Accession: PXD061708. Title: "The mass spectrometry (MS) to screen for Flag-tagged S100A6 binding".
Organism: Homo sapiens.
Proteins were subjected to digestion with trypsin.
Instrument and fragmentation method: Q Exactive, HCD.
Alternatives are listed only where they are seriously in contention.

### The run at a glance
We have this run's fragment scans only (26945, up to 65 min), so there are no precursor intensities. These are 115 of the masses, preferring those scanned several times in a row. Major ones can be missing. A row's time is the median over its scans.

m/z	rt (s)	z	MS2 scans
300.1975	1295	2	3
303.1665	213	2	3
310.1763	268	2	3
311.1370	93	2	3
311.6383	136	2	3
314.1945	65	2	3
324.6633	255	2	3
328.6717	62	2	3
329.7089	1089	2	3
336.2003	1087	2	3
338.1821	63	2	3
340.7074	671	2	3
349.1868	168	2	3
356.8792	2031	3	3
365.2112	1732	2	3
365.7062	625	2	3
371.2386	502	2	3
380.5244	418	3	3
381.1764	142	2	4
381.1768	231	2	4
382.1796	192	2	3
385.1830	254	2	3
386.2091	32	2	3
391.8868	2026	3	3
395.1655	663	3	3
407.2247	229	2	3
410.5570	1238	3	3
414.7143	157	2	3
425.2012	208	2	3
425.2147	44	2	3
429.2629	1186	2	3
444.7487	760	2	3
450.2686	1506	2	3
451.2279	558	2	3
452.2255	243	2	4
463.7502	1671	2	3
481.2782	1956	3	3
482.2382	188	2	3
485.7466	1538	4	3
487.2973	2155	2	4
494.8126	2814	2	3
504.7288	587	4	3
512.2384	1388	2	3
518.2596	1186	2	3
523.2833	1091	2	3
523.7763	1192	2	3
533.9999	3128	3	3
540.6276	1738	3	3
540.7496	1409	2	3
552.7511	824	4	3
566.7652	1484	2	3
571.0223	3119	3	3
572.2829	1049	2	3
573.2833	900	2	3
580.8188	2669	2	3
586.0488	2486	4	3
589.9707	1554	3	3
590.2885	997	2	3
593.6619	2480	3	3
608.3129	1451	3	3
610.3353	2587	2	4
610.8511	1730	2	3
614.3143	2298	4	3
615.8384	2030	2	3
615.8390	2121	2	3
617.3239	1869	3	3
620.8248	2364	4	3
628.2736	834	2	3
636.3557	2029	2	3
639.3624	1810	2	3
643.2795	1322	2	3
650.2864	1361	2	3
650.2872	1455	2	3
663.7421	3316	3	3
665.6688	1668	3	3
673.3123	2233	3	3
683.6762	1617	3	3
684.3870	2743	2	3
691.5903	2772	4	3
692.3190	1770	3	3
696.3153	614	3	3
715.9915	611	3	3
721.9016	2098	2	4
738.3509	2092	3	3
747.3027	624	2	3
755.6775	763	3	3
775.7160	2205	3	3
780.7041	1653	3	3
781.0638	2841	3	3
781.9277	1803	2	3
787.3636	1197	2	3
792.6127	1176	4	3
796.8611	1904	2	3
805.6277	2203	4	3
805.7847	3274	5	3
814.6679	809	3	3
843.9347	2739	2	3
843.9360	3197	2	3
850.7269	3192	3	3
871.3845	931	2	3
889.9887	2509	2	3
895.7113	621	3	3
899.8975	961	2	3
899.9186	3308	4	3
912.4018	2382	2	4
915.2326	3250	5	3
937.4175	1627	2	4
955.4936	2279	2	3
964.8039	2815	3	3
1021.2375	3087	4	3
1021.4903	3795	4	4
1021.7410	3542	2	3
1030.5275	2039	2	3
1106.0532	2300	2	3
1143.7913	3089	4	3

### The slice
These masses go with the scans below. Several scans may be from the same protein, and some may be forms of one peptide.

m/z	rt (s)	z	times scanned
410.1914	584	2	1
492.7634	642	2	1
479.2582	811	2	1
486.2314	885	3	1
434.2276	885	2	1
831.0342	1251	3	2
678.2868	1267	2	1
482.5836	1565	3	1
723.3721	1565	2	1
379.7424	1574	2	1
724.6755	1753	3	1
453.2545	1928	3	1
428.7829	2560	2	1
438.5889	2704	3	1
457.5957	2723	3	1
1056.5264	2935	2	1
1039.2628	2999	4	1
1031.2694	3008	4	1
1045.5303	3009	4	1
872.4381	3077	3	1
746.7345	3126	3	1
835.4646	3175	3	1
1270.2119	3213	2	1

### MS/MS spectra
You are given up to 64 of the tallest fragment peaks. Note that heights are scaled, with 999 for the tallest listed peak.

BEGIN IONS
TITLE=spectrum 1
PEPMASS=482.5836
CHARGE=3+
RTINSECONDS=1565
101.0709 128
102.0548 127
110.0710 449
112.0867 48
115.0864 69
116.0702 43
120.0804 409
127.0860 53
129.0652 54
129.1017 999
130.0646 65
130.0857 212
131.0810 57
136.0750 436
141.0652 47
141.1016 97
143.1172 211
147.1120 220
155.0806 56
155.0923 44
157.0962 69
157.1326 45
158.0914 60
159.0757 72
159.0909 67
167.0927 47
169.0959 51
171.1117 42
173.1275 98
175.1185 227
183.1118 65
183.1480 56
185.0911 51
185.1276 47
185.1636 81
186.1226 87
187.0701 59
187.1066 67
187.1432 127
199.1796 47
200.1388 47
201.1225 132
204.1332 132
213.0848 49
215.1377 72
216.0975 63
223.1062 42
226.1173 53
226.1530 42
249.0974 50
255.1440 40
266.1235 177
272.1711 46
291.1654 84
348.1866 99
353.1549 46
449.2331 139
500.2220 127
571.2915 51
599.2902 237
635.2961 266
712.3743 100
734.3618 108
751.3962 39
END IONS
Best hit: HQSFVLVGETGSGK - 99%
Protein: ATP-dependent RNA helicase DHX15 (DHX15, O43143)
Assignments: 147.1120: y1, 204.1332: y2, 291.1654: y3, 348.1866: y4, 449.2331: y5, 635.2961: y7, 734.3618: y8, 266.1235: b2, 353.1549: b3, 500.2220: b4, 599.2902: b5, 712.3743: b6, 129.1017: y1-18, 130.0857: y1-17, 186.1226: y2-18, 187.1066: y2-17, 249.0974: b2-17, 571.2915: a5, 101.0709: immonium Q, 102.0548: immonium E, 110.0710: immonium H, 120.0804: immonium F

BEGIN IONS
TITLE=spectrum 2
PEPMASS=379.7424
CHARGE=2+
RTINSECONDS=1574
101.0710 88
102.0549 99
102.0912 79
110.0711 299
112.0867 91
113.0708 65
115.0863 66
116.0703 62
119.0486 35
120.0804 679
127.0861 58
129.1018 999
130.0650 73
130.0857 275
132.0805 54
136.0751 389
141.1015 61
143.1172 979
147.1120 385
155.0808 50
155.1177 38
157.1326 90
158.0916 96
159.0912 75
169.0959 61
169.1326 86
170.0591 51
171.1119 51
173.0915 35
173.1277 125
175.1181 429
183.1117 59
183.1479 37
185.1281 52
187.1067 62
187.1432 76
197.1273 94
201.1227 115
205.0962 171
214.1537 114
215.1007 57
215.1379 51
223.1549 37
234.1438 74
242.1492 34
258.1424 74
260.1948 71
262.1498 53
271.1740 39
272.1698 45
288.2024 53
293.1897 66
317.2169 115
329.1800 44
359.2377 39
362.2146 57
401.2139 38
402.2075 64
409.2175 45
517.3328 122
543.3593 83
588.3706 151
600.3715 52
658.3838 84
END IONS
Best hit: [+57.0215]-LASLGLK - 90%
Protein: Serine/threonine-protein phosphatase PGAM5, mitochondrial (PGAM5, Q96HS1) (or a close relative)
Assignments: 147.1120: y1, 260.1948: y2, 317.2169: y3, 517.3328: y5, 588.3706: y6, 171.1119: b1, 242.1492: b2, 329.1800: b3, 129.1018: y1-18, 130.0857: y1-17, 143.1172: a1, 214.1537: a2, 258.1424: internal SLG

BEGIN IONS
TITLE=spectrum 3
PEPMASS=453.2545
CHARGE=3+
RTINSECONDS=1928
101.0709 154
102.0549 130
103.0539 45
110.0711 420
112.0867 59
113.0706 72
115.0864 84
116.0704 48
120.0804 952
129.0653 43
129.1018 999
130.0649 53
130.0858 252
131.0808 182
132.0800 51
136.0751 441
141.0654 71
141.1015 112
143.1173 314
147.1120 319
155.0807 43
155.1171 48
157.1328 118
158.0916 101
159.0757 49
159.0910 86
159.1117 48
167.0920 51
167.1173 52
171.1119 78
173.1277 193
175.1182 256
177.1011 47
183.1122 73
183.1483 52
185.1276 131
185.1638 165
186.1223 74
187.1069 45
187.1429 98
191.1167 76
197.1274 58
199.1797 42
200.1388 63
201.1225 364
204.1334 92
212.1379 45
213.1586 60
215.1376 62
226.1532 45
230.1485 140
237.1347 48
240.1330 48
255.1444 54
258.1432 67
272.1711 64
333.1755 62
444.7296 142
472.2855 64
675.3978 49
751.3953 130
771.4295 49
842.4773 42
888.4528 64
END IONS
Best hit: [+57.0215]-TVIVHGFTLGEK - 50%
Protein: Isoleucine--tRNA ligase, mitochondrial (IARS2, Q9NSE4), if the peptide is right
Assignments: 147.1120: y1, 333.1755: y3, 167.0920: y3^2, 751.3953: y7, 888.4528: y8, 444.7296: y8^2, 159.0757: b1, 258.1432: b2, 129.1018: y1-18, 130.0858: y1-17, 240.1330: b2-18, 131.0808: a1, 230.1485: a2, 102.0549: immonium E, 110.0711: immonium H, 120.0804: immonium F

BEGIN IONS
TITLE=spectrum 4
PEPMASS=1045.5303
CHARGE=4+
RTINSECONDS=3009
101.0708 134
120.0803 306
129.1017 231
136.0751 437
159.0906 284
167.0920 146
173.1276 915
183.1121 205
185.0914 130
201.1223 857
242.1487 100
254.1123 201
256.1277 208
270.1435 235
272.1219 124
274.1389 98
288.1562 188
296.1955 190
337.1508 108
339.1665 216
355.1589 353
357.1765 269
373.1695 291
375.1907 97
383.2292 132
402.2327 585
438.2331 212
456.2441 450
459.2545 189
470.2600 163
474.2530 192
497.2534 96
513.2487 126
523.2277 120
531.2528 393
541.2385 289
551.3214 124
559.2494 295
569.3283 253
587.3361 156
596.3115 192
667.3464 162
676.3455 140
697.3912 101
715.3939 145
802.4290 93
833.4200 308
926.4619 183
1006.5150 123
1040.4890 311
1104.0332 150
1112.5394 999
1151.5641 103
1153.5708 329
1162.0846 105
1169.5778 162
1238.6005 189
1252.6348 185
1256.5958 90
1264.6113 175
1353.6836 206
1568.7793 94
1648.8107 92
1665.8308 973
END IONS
Best hit: TVSSVLQSGFYSLSSLVTVPSSTWPSQTVIC[+57.0215]NVAH[+57.0215]PASK - 70%
Assignments: 402.2327: y4, 596.3115: y5, 667.3464: y6, 1040.4890: y9, 1153.5708: y10, 1252.6348: y11, 1353.6836: y12, 1568.7793: y14, 1665.8308: y15, 833.4200: y15^2, 926.4619: y16^2, 1112.5394: y20^2, 201.1223: b2, 288.1562: b3, 474.2530: b5, 587.3361: b6, 715.3939: b7, 802.4290: b8, 1006.5150: b10, 1169.5778: b11, 129.1017: y1-18, 1648.8107: y15-17, 1104.0332: y20-17^2, 183.1121: b2-18, 270.1435: b3-18, 357.1765: b4-18, 456.2441: b5-18, 569.3283: b6-18, 697.3912: b7-18, 1151.5641: b11-18, 1238.6005: b12-18, 173.1276: a2, 185.0914: internal PS, 242.1487: internal LQ, 254.1123: internal PSS-18, 256.1277: internal PAS, 272.1219: internal PSS, 274.1389: internal VSS, 373.1695: internal PSST, 559.2494: internal PSSTW, 101.0708: immonium Q, 120.0803: immonium F, 136.0751: immonium Y, 159.0906: immonium W

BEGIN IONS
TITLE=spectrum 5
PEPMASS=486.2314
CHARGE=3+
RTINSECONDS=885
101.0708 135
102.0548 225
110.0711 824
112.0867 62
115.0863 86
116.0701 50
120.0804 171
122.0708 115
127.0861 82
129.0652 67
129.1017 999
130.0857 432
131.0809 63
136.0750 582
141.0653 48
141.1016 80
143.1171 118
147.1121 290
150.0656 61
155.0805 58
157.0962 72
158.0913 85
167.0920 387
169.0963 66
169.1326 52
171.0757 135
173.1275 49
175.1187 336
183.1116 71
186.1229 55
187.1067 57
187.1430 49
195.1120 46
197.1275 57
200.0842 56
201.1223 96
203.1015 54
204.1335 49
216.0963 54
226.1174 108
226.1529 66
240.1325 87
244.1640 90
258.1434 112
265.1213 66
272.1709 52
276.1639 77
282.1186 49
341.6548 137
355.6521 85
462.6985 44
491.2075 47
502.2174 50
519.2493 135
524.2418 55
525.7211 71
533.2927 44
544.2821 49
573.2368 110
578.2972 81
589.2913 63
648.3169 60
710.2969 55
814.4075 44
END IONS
Best hit: H[+57.0215]SQYHVDGSLEK - 40% or [+57.0215]-HSQYHVDGSLEK - 30%
Localization is not certain.
Protein: Serine/threonine-protein phosphatase PGAM5, mitochondrial (PGAM5, Q96HS1), if the peptide is right
Assignments (first sequence): 147.1121: y1, 533.2927: y5, 648.3169: y6, 282.1186: b2, 573.2368: b4, 710.2969: b5, 355.6521: b5^2, 462.6985: b7^2, 491.2075: b8^2, 129.1017: y1-18, 130.0857: y1-17, 258.1434: y2-18, 525.7211: b9-18^2, 167.0920: a1, 101.0708: immonium Q, 102.0548: immonium E, 110.0711: immonium H, 136.0750: immonium Y

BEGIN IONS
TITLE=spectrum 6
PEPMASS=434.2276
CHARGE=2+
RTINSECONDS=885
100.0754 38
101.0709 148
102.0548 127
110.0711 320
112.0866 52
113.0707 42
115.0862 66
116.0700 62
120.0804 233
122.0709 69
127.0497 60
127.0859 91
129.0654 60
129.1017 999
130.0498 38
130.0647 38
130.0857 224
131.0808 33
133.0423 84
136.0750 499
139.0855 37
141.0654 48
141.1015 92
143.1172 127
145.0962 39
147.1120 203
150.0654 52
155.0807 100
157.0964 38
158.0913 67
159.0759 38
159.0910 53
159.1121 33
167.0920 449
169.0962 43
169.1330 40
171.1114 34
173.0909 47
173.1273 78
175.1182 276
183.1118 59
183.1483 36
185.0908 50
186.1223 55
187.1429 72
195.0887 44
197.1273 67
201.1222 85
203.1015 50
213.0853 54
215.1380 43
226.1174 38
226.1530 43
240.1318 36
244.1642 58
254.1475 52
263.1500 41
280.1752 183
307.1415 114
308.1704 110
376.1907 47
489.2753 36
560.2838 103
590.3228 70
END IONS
Best hit: no reliable match

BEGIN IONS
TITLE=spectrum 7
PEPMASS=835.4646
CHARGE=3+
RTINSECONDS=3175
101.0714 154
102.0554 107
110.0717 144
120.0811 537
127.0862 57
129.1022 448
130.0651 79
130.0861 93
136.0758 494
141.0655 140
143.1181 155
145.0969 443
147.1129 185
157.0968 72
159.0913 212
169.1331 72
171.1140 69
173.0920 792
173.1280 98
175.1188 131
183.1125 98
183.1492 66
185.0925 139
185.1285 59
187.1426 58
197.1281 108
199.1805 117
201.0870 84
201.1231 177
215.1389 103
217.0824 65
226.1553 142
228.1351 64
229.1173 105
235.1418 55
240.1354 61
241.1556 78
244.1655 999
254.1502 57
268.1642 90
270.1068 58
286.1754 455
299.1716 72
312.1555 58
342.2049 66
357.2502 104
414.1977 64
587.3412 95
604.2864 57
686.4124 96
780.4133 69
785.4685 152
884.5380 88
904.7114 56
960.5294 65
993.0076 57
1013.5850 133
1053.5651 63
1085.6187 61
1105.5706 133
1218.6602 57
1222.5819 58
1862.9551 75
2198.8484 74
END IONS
Best hit: TALLDAAGVASLLTTAEVVVTEIPK and a sodium ion in place of a proton (+21.982 Da), position not fixed by the fragments - 90%
Protein: 60 kDa heat shock protein, mitochondrial (HSPD1, P10809)
Assignments: 147.1129: y1, 244.1655: y2, 357.2502: y3, 587.3412: y5, 686.4124: y6, 785.4685: y7, 884.5380: y8, 1013.5850: y9, 1053.5651: y21^2, 173.0920: b2, 286.1754: b3, 1105.5706: b12, 1218.6602: b13, 129.1022: y1-18, 130.0861: y1-17, 226.1553: y2-18, 268.1642: b3-18, 145.0969: a2, 143.1181: internal VA-28, 157.0968: internal GV, 171.1140: internal VA, 173.1280: internal SL-28, 183.1125: internal SL-18, 185.1285: internal AL, 187.1426: internal LT-28, 197.1281: internal LT-18, 201.0870: internal AE, 201.1231: internal SL, 215.1389: internal LT, 228.1351: internal AGV, 229.1173: internal EV, 299.1716: internal AAGV, 102.0554: immonium E

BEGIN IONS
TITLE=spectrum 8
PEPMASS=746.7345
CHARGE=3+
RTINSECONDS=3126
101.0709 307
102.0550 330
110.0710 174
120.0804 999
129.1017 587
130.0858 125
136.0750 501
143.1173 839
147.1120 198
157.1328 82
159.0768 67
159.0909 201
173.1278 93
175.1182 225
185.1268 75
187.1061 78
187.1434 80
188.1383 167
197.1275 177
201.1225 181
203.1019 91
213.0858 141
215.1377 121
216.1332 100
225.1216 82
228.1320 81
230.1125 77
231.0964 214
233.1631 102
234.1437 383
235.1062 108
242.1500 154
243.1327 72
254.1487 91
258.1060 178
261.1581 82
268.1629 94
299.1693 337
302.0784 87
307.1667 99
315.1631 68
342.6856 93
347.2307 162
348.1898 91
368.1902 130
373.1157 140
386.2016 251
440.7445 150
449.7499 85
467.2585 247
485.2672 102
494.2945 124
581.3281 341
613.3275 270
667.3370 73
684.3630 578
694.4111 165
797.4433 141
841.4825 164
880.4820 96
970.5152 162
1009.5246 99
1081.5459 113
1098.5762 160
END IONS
Best hit: [+57.0215]-LQSVQALTEIQEFISFISK - 65%
Protein: DNA-dependent protein kinase catalytic subunit (PRKDC, P78527), if the peptide is right
Assignments: 147.1120: y1, 234.1437: y2, 347.2307: y3, 494.2945: y4, 581.3281: y5, 694.4111: y6, 841.4825: y7, 970.5152: y8, 1098.5762: y9, 299.1693: b2, 386.2016: b3, 485.2672: b4, 613.3275: b5, 684.3630: b6, 797.4433: b7, 129.1017: y1-18, 130.0858: y1-17, 216.1332: y2-18, 1081.5459: y9-17, 368.1902: b3-18, 467.2585: b4-18, 667.3370: b6-17, 880.4820: b8-18, 1009.5246: b9-18, 143.1173: a1, 157.1328: internal AL-28, 173.1278: internal IS-28, 185.1268: internal AL, 187.1061: internal SV, 187.1434: internal LT-28, 197.1275: internal LT-18, 201.1225: internal IS, 203.1019: internal TE-28, 213.0858: internal TE-18, 215.1377: internal LT, 225.1216: internal EI-18, 228.1320: internal VQ, 230.1125: internal QE-28, 231.0964: internal TE, 233.1631: internal FI-28, 235.1062: internal SF, 242.1500: internal IQ, 243.1327: internal EI, 258.1060: internal QE, 261.1581: internal FI, 315.1631: internal QSV, 348.1898: internal FIS, 101.0709: immonium Q, 102.0550: immonium E, 120.0804: immonium F

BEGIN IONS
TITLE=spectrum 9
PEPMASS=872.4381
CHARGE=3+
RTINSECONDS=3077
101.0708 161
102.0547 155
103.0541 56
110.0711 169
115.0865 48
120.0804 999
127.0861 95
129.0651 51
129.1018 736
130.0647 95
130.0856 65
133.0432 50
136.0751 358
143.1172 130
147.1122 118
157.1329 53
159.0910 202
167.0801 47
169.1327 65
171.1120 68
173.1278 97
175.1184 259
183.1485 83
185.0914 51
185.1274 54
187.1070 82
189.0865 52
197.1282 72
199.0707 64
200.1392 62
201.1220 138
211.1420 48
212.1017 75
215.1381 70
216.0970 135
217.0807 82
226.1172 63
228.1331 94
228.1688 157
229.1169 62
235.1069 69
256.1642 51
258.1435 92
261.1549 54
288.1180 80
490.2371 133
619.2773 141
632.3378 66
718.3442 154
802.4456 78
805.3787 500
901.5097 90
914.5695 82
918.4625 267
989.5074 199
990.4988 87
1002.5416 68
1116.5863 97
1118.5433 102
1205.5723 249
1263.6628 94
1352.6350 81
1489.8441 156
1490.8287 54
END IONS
Best hit: KVSLTC[+57.0215]LVTNFFSEAISVEWER - 99%
Assignments: 175.1184: y1, 490.2371: y3, 619.2773: y4, 718.3442: y5, 805.3787: y6, 918.4625: y7, 989.5074: y8, 1118.5433: y9, 1205.5723: y10, 1352.6350: y11, 228.1688: b2, 802.4456: b7, 901.5097: b8, 1002.5416: b9, 1116.5863: b10, 1263.6628: b11, 632.3378: b11^2, 211.1420: b2-17, 256.1642: b5-18^2, 990.4988: b18-17^2, 157.1329: internal AI-28, 173.1278: internal SL-28, 185.1274: internal AI, 187.1070: internal VS, 189.0865: internal SE-28, 197.1282: internal LT-18, 199.0707: internal SE-18, 201.1220: internal SL, 215.1381: internal LT, 216.0970: internal TN, 217.0807: internal SE, 229.1169: internal VE, 235.1069: internal FS, 288.1180: internal SEA, 102.0547: immonium E, 120.0804: immonium F, 133.0432: immonium C(cam), 159.0910: immonium W

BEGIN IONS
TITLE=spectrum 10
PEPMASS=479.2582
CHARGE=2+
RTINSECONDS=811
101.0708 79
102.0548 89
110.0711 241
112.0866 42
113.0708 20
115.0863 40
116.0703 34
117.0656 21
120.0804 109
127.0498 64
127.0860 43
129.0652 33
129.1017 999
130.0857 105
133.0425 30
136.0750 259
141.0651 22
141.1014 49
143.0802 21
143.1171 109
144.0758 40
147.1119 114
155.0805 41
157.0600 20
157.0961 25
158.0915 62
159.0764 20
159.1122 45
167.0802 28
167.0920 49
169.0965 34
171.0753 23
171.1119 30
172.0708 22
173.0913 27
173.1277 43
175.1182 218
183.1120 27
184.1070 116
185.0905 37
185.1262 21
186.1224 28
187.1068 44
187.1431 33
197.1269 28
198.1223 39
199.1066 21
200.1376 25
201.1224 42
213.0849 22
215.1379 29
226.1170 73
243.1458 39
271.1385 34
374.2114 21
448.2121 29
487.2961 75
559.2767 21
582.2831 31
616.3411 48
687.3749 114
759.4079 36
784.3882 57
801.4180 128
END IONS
Best hit: [+57.0215]-VNAELQAR - 90%
Protein: Apoptosis-inducing factor 1, mitochondrial (AIFM1, O95831)
Assignments: 175.1182: y1, 374.2114: y3, 487.2961: y4, 616.3411: y5, 687.3749: y6, 801.4180: y7, 157.0961: b1, 271.1385: b2, 158.0915: y1-17, 784.3882: y7-17, 129.1017: a1, 243.1458: a2, 101.0708: immonium Q, 102.0548: immonium E, 112.0866: immonium R-17

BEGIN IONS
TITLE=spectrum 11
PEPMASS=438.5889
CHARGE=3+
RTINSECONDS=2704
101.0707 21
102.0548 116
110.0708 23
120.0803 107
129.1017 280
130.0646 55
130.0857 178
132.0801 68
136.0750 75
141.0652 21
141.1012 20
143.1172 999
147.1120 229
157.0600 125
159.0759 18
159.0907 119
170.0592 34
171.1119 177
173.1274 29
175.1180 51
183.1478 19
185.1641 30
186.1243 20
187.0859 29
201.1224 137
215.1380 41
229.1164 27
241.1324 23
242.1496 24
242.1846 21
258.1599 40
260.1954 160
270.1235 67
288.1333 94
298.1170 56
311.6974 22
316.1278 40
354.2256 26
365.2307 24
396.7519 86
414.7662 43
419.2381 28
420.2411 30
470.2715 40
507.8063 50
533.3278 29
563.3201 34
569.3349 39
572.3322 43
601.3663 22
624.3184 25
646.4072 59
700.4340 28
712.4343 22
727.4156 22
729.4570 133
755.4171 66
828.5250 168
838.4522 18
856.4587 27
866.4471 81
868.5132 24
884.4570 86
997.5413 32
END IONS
Best hit: GLEWVAEIRLK - 98%
Assignments: 147.1120: y1, 260.1954: y2, 729.4570: y6, 365.2307: y6^2, 828.5250: y7, 414.7662: y7^2, 507.8063: y8^2, 572.3322: y9^2, 171.1119: b2, 129.1017: y1-18, 130.0857: y1-17, 242.1846: y2-18, 712.4343: y6-17, 563.3201: y9-18^2, 143.1172: a2, 288.1333: internal EW-28, 298.1170: internal EW-18, 316.1278: internal EW, 470.2715: internal AEIR, 102.0548: immonium E, 159.0907: immonium W

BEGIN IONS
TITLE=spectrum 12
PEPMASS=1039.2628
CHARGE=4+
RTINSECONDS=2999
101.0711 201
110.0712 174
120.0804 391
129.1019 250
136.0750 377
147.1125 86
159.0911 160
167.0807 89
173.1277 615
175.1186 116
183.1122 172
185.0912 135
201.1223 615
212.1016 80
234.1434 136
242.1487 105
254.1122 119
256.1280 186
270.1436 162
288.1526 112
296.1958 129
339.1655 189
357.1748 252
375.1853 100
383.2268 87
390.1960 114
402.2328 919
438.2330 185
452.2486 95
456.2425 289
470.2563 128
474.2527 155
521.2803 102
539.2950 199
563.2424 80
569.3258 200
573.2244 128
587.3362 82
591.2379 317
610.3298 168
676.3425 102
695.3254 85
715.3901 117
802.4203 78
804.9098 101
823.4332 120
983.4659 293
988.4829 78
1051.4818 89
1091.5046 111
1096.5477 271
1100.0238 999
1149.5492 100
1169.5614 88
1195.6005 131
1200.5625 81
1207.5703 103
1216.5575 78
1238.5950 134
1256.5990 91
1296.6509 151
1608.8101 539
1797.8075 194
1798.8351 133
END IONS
Best hit: TVSSVLQSGFYSLSSLVTVPSSTW[+31.9898]PSQTVIC[+57.0215]NVAHPASK - 85%
Assignments: 147.1125: y1, 234.1434: y2, 402.2328: y4, 539.2950: y5, 610.3298: y6, 823.4332: y8, 983.4659: y9, 1096.5477: y10, 1195.6005: y11, 1296.6509: y12, 1608.8101: y15, 804.9098: y15^2, 1051.4818: y19^2, 1100.0238: y20^2, 1149.5492: y21^2, 201.1223: b2, 288.1526: b3, 375.1853: b4, 474.2527: b5, 587.3362: b6, 715.3901: b7, 802.4203: b8, 1169.5614: b11, 1256.5990: b12, 129.1019: y1-18, 521.2803: y5-18, 1091.5046: y20-17^2, 183.1122: b2-18, 270.1436: b3-18, 357.1748: b4-18, 456.2425: b5-18, 569.3258: b6-18, 1238.5950: b12-18, 173.1277: a2, 167.0807: internal PS-18, 185.0912: internal PS, 242.1487: internal LQ, 256.1280: internal PAS, 591.2379: internal PSSTW[+31.9898], 101.0711: immonium Q, 110.0712: immonium H, 120.0804: immonium F, 136.0750: immonium Y, 159.0911: immonium W

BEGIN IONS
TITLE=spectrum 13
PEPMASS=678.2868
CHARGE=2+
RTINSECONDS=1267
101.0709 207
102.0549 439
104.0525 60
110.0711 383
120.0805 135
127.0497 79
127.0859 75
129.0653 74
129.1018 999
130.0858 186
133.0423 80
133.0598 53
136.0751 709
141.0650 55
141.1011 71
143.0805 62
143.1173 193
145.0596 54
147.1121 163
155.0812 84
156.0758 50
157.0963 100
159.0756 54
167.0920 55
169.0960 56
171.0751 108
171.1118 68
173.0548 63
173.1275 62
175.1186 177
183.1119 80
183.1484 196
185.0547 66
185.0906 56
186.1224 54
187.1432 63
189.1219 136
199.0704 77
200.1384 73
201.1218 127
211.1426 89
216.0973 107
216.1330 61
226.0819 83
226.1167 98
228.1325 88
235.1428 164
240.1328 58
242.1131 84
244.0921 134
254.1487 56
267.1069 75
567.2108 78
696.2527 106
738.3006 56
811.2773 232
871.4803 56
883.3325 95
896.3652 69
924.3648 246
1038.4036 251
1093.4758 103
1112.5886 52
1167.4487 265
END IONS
Best hit: DGEQHEDLNEVA - 99%
Protein: Apoptosis-inducing factor 1, mitochondrial (AIFM1, O95831)
Assignments: 189.1219: y2, 173.0548: b2, 567.2108: b5, 696.2527: b6, 811.2773: b7, 924.3648: b8, 1038.4036: b9, 1167.4487: b10, 171.1118: y2-18, 145.0596: a2, 896.3652: a8, 101.0709: immonium Q, 102.0549: immonium E, 110.0711: immonium H

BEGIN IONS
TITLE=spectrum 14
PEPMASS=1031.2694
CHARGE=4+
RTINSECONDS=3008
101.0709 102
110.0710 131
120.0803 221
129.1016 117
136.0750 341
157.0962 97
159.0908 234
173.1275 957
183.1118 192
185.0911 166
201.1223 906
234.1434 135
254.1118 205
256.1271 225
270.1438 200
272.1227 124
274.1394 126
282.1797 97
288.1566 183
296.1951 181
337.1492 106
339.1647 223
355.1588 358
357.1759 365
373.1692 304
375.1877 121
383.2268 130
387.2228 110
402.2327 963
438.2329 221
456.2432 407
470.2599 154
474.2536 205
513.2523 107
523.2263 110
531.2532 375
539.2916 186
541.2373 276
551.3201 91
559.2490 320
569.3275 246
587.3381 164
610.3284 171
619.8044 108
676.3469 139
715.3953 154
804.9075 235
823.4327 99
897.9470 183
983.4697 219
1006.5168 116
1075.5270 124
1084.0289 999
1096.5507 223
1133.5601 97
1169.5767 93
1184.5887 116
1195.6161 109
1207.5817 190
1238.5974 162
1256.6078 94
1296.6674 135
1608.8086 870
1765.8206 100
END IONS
Against scan 12, the neutral mass is about 31.97 Da lighter. The peaks in common include that scan's y6, y8, y9, y10, y11, y12, y15 and y15^2. Moved by the same mass, divided by the ion's charge: scan 12's y20^2 to 1084.0289, y21^2 to 1133.5601.
Best hit: TVSSVLQSGFYSLSSLVTVPSSTWPSQTVIC[+57.0215]NVAHPASK - 99%
Assignments: 234.1434: y2, 402.2327: y4, 539.2916: y5, 610.3284: y6, 823.4327: y8, 983.4697: y9, 1096.5507: y10, 1195.6161: y11, 1296.6674: y12, 1608.8086: y15, 804.9075: y15^2, 897.9470: y16^2, 1084.0289: y20^2, 1133.5601: y21^2, 201.1223: b2, 288.1566: b3, 375.1877: b4, 474.2536: b5, 587.3381: b6, 715.3953: b7, 1006.5168: b10, 1169.5767: b11, 1256.6078: b12, 129.1016: y1-18, 183.1118: b2-18, 270.1438: b3-18, 357.1759: b4-18, 456.2432: b5-18, 569.3275: b6-18, 1238.5974: b12-18, 173.1275: a2, 157.0962: internal PS-28, 185.0911: internal PS, 254.1118: internal PSS-18, 256.1271: internal PAS, 272.1227: internal PSS, 274.1394: internal VSS, 373.1692: internal PSST, 387.2228: internal SSVL, 559.2490: internal PSSTW, 101.0709: immonium Q, 110.0710: immonium H, 120.0803: immonium F, 136.0750: immonium Y, 159.0908: immonium W

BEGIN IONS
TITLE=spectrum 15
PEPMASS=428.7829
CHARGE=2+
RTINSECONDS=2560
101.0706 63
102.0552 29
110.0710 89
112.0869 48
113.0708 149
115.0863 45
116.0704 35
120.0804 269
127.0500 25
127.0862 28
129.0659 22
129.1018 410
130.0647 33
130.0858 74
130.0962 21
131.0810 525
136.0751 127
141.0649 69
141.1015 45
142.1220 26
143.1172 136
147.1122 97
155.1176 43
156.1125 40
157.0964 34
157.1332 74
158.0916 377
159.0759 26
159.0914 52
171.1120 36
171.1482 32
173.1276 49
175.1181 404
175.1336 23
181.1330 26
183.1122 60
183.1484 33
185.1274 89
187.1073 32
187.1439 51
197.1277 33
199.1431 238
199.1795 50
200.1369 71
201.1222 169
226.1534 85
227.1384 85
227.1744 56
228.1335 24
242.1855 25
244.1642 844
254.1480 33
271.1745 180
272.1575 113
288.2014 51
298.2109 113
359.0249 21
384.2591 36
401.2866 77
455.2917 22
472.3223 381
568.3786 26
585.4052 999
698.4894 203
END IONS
Best hit: [+57.0215]-TLLAILR - 85%
Protein: DNA replication licensing factor MCM7 (MCM7, P33993) (or a close relative)
Assignments: 175.1181: y1, 288.2014: y2, 401.2866: y3, 472.3223: y4, 585.4052: y5, 698.4894: y6, 159.0759: b1, 272.1575: b2, 158.0916: y1-17, 271.1745: y2-17, 384.2591: y3-17, 455.2917: y4-17, 568.3786: y5-17, 254.1480: b2-18, 131.0810: a1, 244.1642: a2, 157.1332: internal LA-28, 185.1274: internal LA, 199.1795: internal LL-28, 227.1744: internal LL, 298.2109: internal LLA, 112.0869: immonium R-17

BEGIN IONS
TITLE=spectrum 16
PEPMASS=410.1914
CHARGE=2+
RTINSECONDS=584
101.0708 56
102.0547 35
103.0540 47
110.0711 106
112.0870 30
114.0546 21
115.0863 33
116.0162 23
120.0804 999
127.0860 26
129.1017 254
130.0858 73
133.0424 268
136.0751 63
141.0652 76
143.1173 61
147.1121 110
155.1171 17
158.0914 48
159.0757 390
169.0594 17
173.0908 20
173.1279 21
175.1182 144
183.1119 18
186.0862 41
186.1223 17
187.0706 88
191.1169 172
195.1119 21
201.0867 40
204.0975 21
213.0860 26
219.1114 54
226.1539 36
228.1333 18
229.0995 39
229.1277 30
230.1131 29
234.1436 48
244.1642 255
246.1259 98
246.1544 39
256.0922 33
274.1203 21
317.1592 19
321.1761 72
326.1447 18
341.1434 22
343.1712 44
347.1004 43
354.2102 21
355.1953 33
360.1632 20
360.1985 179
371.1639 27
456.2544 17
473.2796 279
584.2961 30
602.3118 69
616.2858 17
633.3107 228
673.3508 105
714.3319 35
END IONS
Best hit: DAC[+57.0215]LNAR - 99%
Protein: Sarcoplasmic/endoplasmic reticulum calcium ATPase 2 (ATP2A2, P16615)
Assignments: 175.1182: y1, 246.1544: y2, 360.1985: y3, 473.2796: y4, 633.3107: y5, 317.1592: y5^2, 187.0706: b2, 347.1004: b3, 158.0914: y1-17, 229.1277: y2-17, 343.1712: y3-17, 456.2544: y4-17, 616.2858: y5-17, 169.0594: b2-18, 159.0757: a2, 112.0870: immonium R-17, 133.0424: immonium C(cam)

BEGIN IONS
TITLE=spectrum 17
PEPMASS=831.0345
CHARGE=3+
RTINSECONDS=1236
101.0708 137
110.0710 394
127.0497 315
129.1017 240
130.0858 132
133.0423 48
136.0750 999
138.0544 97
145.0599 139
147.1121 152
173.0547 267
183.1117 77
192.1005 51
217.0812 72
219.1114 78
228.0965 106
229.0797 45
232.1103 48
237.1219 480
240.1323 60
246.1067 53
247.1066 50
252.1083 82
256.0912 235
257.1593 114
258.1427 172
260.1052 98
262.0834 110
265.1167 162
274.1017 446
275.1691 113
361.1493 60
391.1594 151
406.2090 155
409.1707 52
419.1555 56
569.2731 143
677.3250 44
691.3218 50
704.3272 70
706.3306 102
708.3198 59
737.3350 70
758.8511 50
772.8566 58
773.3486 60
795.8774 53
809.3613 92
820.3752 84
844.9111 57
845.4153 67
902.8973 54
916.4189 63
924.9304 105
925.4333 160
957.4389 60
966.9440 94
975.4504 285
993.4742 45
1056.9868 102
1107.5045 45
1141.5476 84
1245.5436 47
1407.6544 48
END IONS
Best hit: DELM[+15.9949]AAVRDNNMAPYYEALC[+57.0215]K with an M+1 precursor - 20% or LC[+57.0215]SLLDSEDYNTC[+57.0215]EGAFGALQK - 5%
Different peptides fit this precursor.
Protein: 26S proteasome non-ATPase regulatory subunit 6 (PSMD6, Q15008), if the peptide is right
Assignments (first sequence): 147.1121: y1, 737.3350: y12^2, 993.4742: y17^2, 1245.5436: b11, 772.8566: b14^2, 129.1017: y1-18, 130.0858: y1-17, 217.0812: a2, 136.0750: immonium Y

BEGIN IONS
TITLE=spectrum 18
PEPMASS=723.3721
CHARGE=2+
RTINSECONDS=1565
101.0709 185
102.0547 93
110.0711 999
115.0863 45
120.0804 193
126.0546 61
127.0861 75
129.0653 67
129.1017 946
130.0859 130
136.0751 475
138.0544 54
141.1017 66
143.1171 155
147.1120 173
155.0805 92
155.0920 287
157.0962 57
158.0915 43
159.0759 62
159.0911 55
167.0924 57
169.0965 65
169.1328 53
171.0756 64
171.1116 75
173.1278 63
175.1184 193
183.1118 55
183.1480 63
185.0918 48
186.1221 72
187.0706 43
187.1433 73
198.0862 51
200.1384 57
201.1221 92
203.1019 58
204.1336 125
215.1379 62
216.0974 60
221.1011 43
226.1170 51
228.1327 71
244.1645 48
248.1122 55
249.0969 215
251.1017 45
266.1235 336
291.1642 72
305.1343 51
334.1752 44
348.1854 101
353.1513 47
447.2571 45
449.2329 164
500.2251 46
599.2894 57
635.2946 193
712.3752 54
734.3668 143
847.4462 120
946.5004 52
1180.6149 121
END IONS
Same neutral mass as scan 1, in a different charge state and at about the same time. The peaks in common include that scan's b6, y1, y2, y3, y4, y5, y7 and y8.
Best hit: HQSFVLVGETGSGK - 99%
Protein: ATP-dependent RNA helicase DHX15 (DHX15, O43143)
Assignments: 147.1120: y1, 204.1336: y2, 291.1642: y3, 348.1854: y4, 449.2329: y5, 635.2946: y7, 734.3668: y8, 847.4462: y9, 1180.6149: y12, 266.1235: b2, 353.1513: b3, 500.2251: b4, 599.2894: b5, 712.3752: b6, 129.1017: y1-18, 130.0859: y1-17, 186.1221: y2-18, 248.1122: b2-18, 249.0969: b2-17, 157.0962: internal VG, 159.0759: internal TG, 187.0706: internal GE, 198.0862: internal QS-18, 216.0974: internal QS, 334.1752: internal SFV, 447.2571: internal SFVL, 101.0709: immonium Q, 102.0547: immonium E, 110.0711: immonium H, 120.0804: immonium F

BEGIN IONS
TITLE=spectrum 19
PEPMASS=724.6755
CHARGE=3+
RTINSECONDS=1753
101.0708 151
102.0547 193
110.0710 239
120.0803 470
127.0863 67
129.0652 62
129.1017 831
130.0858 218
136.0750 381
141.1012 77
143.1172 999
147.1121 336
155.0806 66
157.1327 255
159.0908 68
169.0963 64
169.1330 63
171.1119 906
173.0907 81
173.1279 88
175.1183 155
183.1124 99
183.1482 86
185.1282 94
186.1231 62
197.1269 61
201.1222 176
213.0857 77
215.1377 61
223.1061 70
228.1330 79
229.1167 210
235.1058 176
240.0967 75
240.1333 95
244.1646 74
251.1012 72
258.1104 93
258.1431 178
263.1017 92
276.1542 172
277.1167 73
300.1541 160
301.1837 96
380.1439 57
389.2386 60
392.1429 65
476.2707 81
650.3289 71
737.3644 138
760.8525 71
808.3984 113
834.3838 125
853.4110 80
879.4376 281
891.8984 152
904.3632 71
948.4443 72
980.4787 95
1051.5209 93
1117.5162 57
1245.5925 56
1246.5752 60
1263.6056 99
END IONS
Best hit: VALDFEQEMAMVASSSSLEK - 90%
Protein: POTE ankyrin domain family member J (POTEJ, P0CG39)
Assignments: 147.1121: y1, 276.1542: y2, 389.2386: y3, 476.2707: y4, 650.3289: y6, 737.3644: y7, 808.3984: y8, 171.1119: b2, 129.1017: y1-18, 130.0858: y1-17, 258.1431: y2-18, 143.1172: a2, 300.1541: internal ALD, 392.1429: internal DFE, 101.0708: immonium Q, 102.0547: immonium E, 120.0803: immonium F

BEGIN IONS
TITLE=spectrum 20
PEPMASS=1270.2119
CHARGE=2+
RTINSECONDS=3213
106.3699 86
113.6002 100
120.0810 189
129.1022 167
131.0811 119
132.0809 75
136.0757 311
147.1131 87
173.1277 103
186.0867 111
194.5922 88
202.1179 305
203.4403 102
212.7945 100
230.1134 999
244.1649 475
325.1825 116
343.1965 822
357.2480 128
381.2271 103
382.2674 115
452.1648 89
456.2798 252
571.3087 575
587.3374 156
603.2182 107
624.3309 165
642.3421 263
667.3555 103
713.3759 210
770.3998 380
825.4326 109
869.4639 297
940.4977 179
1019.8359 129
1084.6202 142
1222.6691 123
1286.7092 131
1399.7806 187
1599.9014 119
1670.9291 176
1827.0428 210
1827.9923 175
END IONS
Relative to scan 7, this peptide measures about 35.04 Da heavier. Shared peaks include that scan's y1, y2, y3 and y5.
Best hit: [+57.0215]-TALLDAAGVASLLTTAEVVVTEIPK - 75%
Protein: 60 kDa heat shock protein, mitochondrial (HSPD1, P10809), if the peptide is right
Assignments: 147.1131: y1, 244.1649: y2, 357.2480: y3, 587.3374: y5, 1084.6202: y10, 1286.7092: y12, 1399.7806: y13, 1599.9014: y15, 1670.9291: y16, 1827.0428: y18, 230.1134: b2, 343.1965: b3, 456.2798: b4, 571.3087: b5, 642.3421: b6, 713.3759: b7, 770.3998: b8, 869.4639: b9, 940.4977: b10, 129.1022: y1-18, 325.1825: b3-18, 624.3309: b6-18, 131.0811: a1, 202.1179: a2

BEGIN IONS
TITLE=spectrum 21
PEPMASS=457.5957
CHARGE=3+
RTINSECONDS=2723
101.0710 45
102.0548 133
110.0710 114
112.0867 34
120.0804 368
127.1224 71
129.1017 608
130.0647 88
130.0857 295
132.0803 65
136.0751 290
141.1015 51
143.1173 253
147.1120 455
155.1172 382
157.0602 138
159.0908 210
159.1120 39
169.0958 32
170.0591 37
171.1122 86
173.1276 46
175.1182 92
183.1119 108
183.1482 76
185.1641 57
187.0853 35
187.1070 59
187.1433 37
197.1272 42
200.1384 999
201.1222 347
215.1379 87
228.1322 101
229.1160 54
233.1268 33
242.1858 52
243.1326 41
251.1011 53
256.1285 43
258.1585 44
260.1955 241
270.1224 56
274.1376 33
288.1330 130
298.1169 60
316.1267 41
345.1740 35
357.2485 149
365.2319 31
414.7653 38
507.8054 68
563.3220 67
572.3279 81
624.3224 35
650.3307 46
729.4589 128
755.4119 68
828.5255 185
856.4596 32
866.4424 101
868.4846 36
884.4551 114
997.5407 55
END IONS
Compared with scan 11, the neutral mass is about 57.02 Da heavier. Recurring here: scan 11's y1, y2, y6, y6^2, y7, y7^2, y8^2 and y9^2. Shifted by that mass: scan 11's b2 to 228.1322.
Best hit: [+57.0215]-GLEWVAEIRLK - 65%
Assignments: 147.1120: y1, 260.1955: y2, 729.4589: y6, 365.2319: y6^2, 828.5255: y7, 414.7653: y7^2, 507.8054: y8^2, 572.3279: y9^2, 228.1322: b2, 129.1017: y1-18, 130.0857: y1-17, 242.1858: y2-18, 563.3220: y9-18^2, 200.1384: a2, 102.0548: immonium E, 112.0867: immonium R-17, 159.0908: immonium W

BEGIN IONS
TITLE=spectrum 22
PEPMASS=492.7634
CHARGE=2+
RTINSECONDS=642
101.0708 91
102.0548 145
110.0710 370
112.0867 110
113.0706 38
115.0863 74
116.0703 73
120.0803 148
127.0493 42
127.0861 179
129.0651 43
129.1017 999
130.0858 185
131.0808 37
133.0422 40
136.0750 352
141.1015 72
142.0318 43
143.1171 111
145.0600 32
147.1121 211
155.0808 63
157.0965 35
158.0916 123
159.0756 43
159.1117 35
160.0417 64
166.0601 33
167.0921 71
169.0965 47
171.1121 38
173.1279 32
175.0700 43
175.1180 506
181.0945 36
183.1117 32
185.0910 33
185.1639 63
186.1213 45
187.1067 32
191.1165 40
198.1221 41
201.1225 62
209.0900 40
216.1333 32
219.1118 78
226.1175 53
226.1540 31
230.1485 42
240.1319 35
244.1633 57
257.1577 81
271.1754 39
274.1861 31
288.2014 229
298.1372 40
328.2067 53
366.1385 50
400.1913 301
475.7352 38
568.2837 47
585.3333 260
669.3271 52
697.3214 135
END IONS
Best hit: [+57.0215]-RADPAELR - 20% or RAD[+57.0215]PAELR - 15%
Localization is not certain.
Protein: Electrogenic aspartate/glutamate antiporter SLC25A13, mitochondrial (SLC25A13, Q9UJS0), if the peptide is right
Assignments (first sequence): 175.1180: y1, 288.2014: y2, 585.3333: y5, 400.1913: b3, 568.2837: b5, 697.3214: b6, 158.0916: y1-17, 271.1754: y2-17, 669.3271: a6, 298.1372: internal PAE, 102.0548: immonium E, 112.0867: immonium R-17

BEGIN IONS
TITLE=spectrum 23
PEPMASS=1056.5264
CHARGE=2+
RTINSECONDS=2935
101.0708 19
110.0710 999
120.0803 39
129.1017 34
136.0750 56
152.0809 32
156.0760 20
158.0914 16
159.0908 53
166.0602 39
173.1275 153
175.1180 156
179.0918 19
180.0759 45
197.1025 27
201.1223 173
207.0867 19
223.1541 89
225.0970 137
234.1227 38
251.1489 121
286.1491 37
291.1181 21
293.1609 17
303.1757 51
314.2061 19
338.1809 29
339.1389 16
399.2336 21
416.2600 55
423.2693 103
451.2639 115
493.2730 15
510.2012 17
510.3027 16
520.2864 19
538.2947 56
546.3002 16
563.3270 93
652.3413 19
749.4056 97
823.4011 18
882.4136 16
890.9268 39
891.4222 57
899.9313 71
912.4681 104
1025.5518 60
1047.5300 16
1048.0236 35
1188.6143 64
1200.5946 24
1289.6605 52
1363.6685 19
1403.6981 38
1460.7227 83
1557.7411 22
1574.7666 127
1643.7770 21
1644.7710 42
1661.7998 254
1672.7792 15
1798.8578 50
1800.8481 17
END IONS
Best hit: SLLHSNGNTYLYWFLQR - 99%
Assignments: 175.1180: y1, 303.1757: y2, 416.2600: y3, 563.3270: y4, 749.4056: y5, 912.4681: y6, 1025.5518: y7, 1188.6143: y8, 1289.6605: y9, 1403.6981: y10, 1460.7227: y11, 1574.7666: y12, 1661.7998: y13, 1798.8578: y14, 899.9313: y14^2, 201.1223: b2, 314.2061: b3, 451.2639: b4, 538.2947: b5, 652.3413: b6, 823.4011: b8, 1200.5946: b11, 1363.6685: b12, 158.0914: y1-17, 286.1491: y2-17, 399.2336: y3-17, 546.3002: y4-17, 1557.7411: y12-17, 1643.7770: y13-18, 1644.7710: y13-17, 890.9268: y14-18^2, 891.4222: y14-17^2, 520.2864: b5-18, 173.1275: a2, 423.2693: a4, 510.3027: a5, 1047.5300: precursor-18^2, 1048.0236: precursor-17^2, 197.1025: internal HS-28, 207.0867: internal HS-18, 223.1541: internal LH-28, 225.0970: internal HS, 251.1489: internal LH, 338.1809: internal LHS, 339.1389: internal HSN, 101.0708: immonium Q, 110.0710: immonium H, 120.0803: immonium F, 136.0750: immonium Y, 159.0908: immonium W

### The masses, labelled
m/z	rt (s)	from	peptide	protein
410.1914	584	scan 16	DAC[+57.0215]LNAR	ATP2A2
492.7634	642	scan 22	[+57.0215]-RADPAELR (only a guess)	SLC25A13, if the peptide is right
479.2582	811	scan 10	[+57.0215]-VNAELQAR	AIFM1
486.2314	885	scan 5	H[+57.0215]SQYHVDGSLEK (only a guess)	PGAM5, if the peptide is right
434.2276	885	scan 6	unknown	-
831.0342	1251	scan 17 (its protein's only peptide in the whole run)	DELM[+15.9949]AAVRDNNMAPYYEALC[+57.0215]K with an M+1 precursor (only a guess)	PSMD6, if the peptide is right (rests on one peptide)
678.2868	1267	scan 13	DGEQHEDLNEVA	AIFM1
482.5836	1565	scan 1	HQSFVLVGETGSGK	DHX15
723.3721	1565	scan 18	HQSFVLVGETGSGK	DHX15
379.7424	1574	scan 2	[+57.0215]-LASLGLK	PGAM5 (or a close relative)
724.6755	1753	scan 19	VALDFEQEMAMVASSSSLEK	POTEJ
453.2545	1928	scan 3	[+57.0215]-TVIVHGFTLGEK (only a guess)	IARS2, if the peptide is right
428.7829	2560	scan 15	[+57.0215]-TLLAILR	MCM7 (or a close relative)
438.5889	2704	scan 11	GLEWVAEIRLK	-
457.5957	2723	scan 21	[+57.0215]-GLEWVAEIRLK (uncertain)	-
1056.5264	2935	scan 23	SLLHSNGNTYLYWFLQR	-
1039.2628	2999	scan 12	TVSSVLQSGFYSLSSLVTVPSSTW[+31.9898]PSQTVIC[+57.0215]NVAHPASK	-
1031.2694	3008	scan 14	TVSSVLQSGFYSLSSLVTVPSSTWPSQTVIC[+57.0215]NVAHPASK	-
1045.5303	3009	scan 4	TVSSVLQSGFYSLSSLVTVPSSTWPSQTVIC[+57.0215]NVAH[+57.0215]PASK (uncertain)	-
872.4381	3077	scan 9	KVSLTC[+57.0215]LVTNFFSEAISVEWER	-
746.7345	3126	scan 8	[+57.0215]-LQSVQALTEIQEFISFISK (uncertain)	PRKDC, if the peptide is right
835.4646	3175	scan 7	TALLDAAGVASLLTTAEVVVTEIPK + a sodium ion in place of a proton (+21.982 Da) (site open)	HSPD1
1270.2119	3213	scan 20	[+57.0215]-TALLDAAGVASLLTTAEVVVTEIPK (uncertain)	HSPD1, if the peptide is right

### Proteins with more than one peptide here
- Scans 10 and 13: 2 peptides of Apoptosis-inducing factor 1, mitochondrial (AIFM1, O95831). These scans cover residues 423-430 and 594-605 of its 613 residues.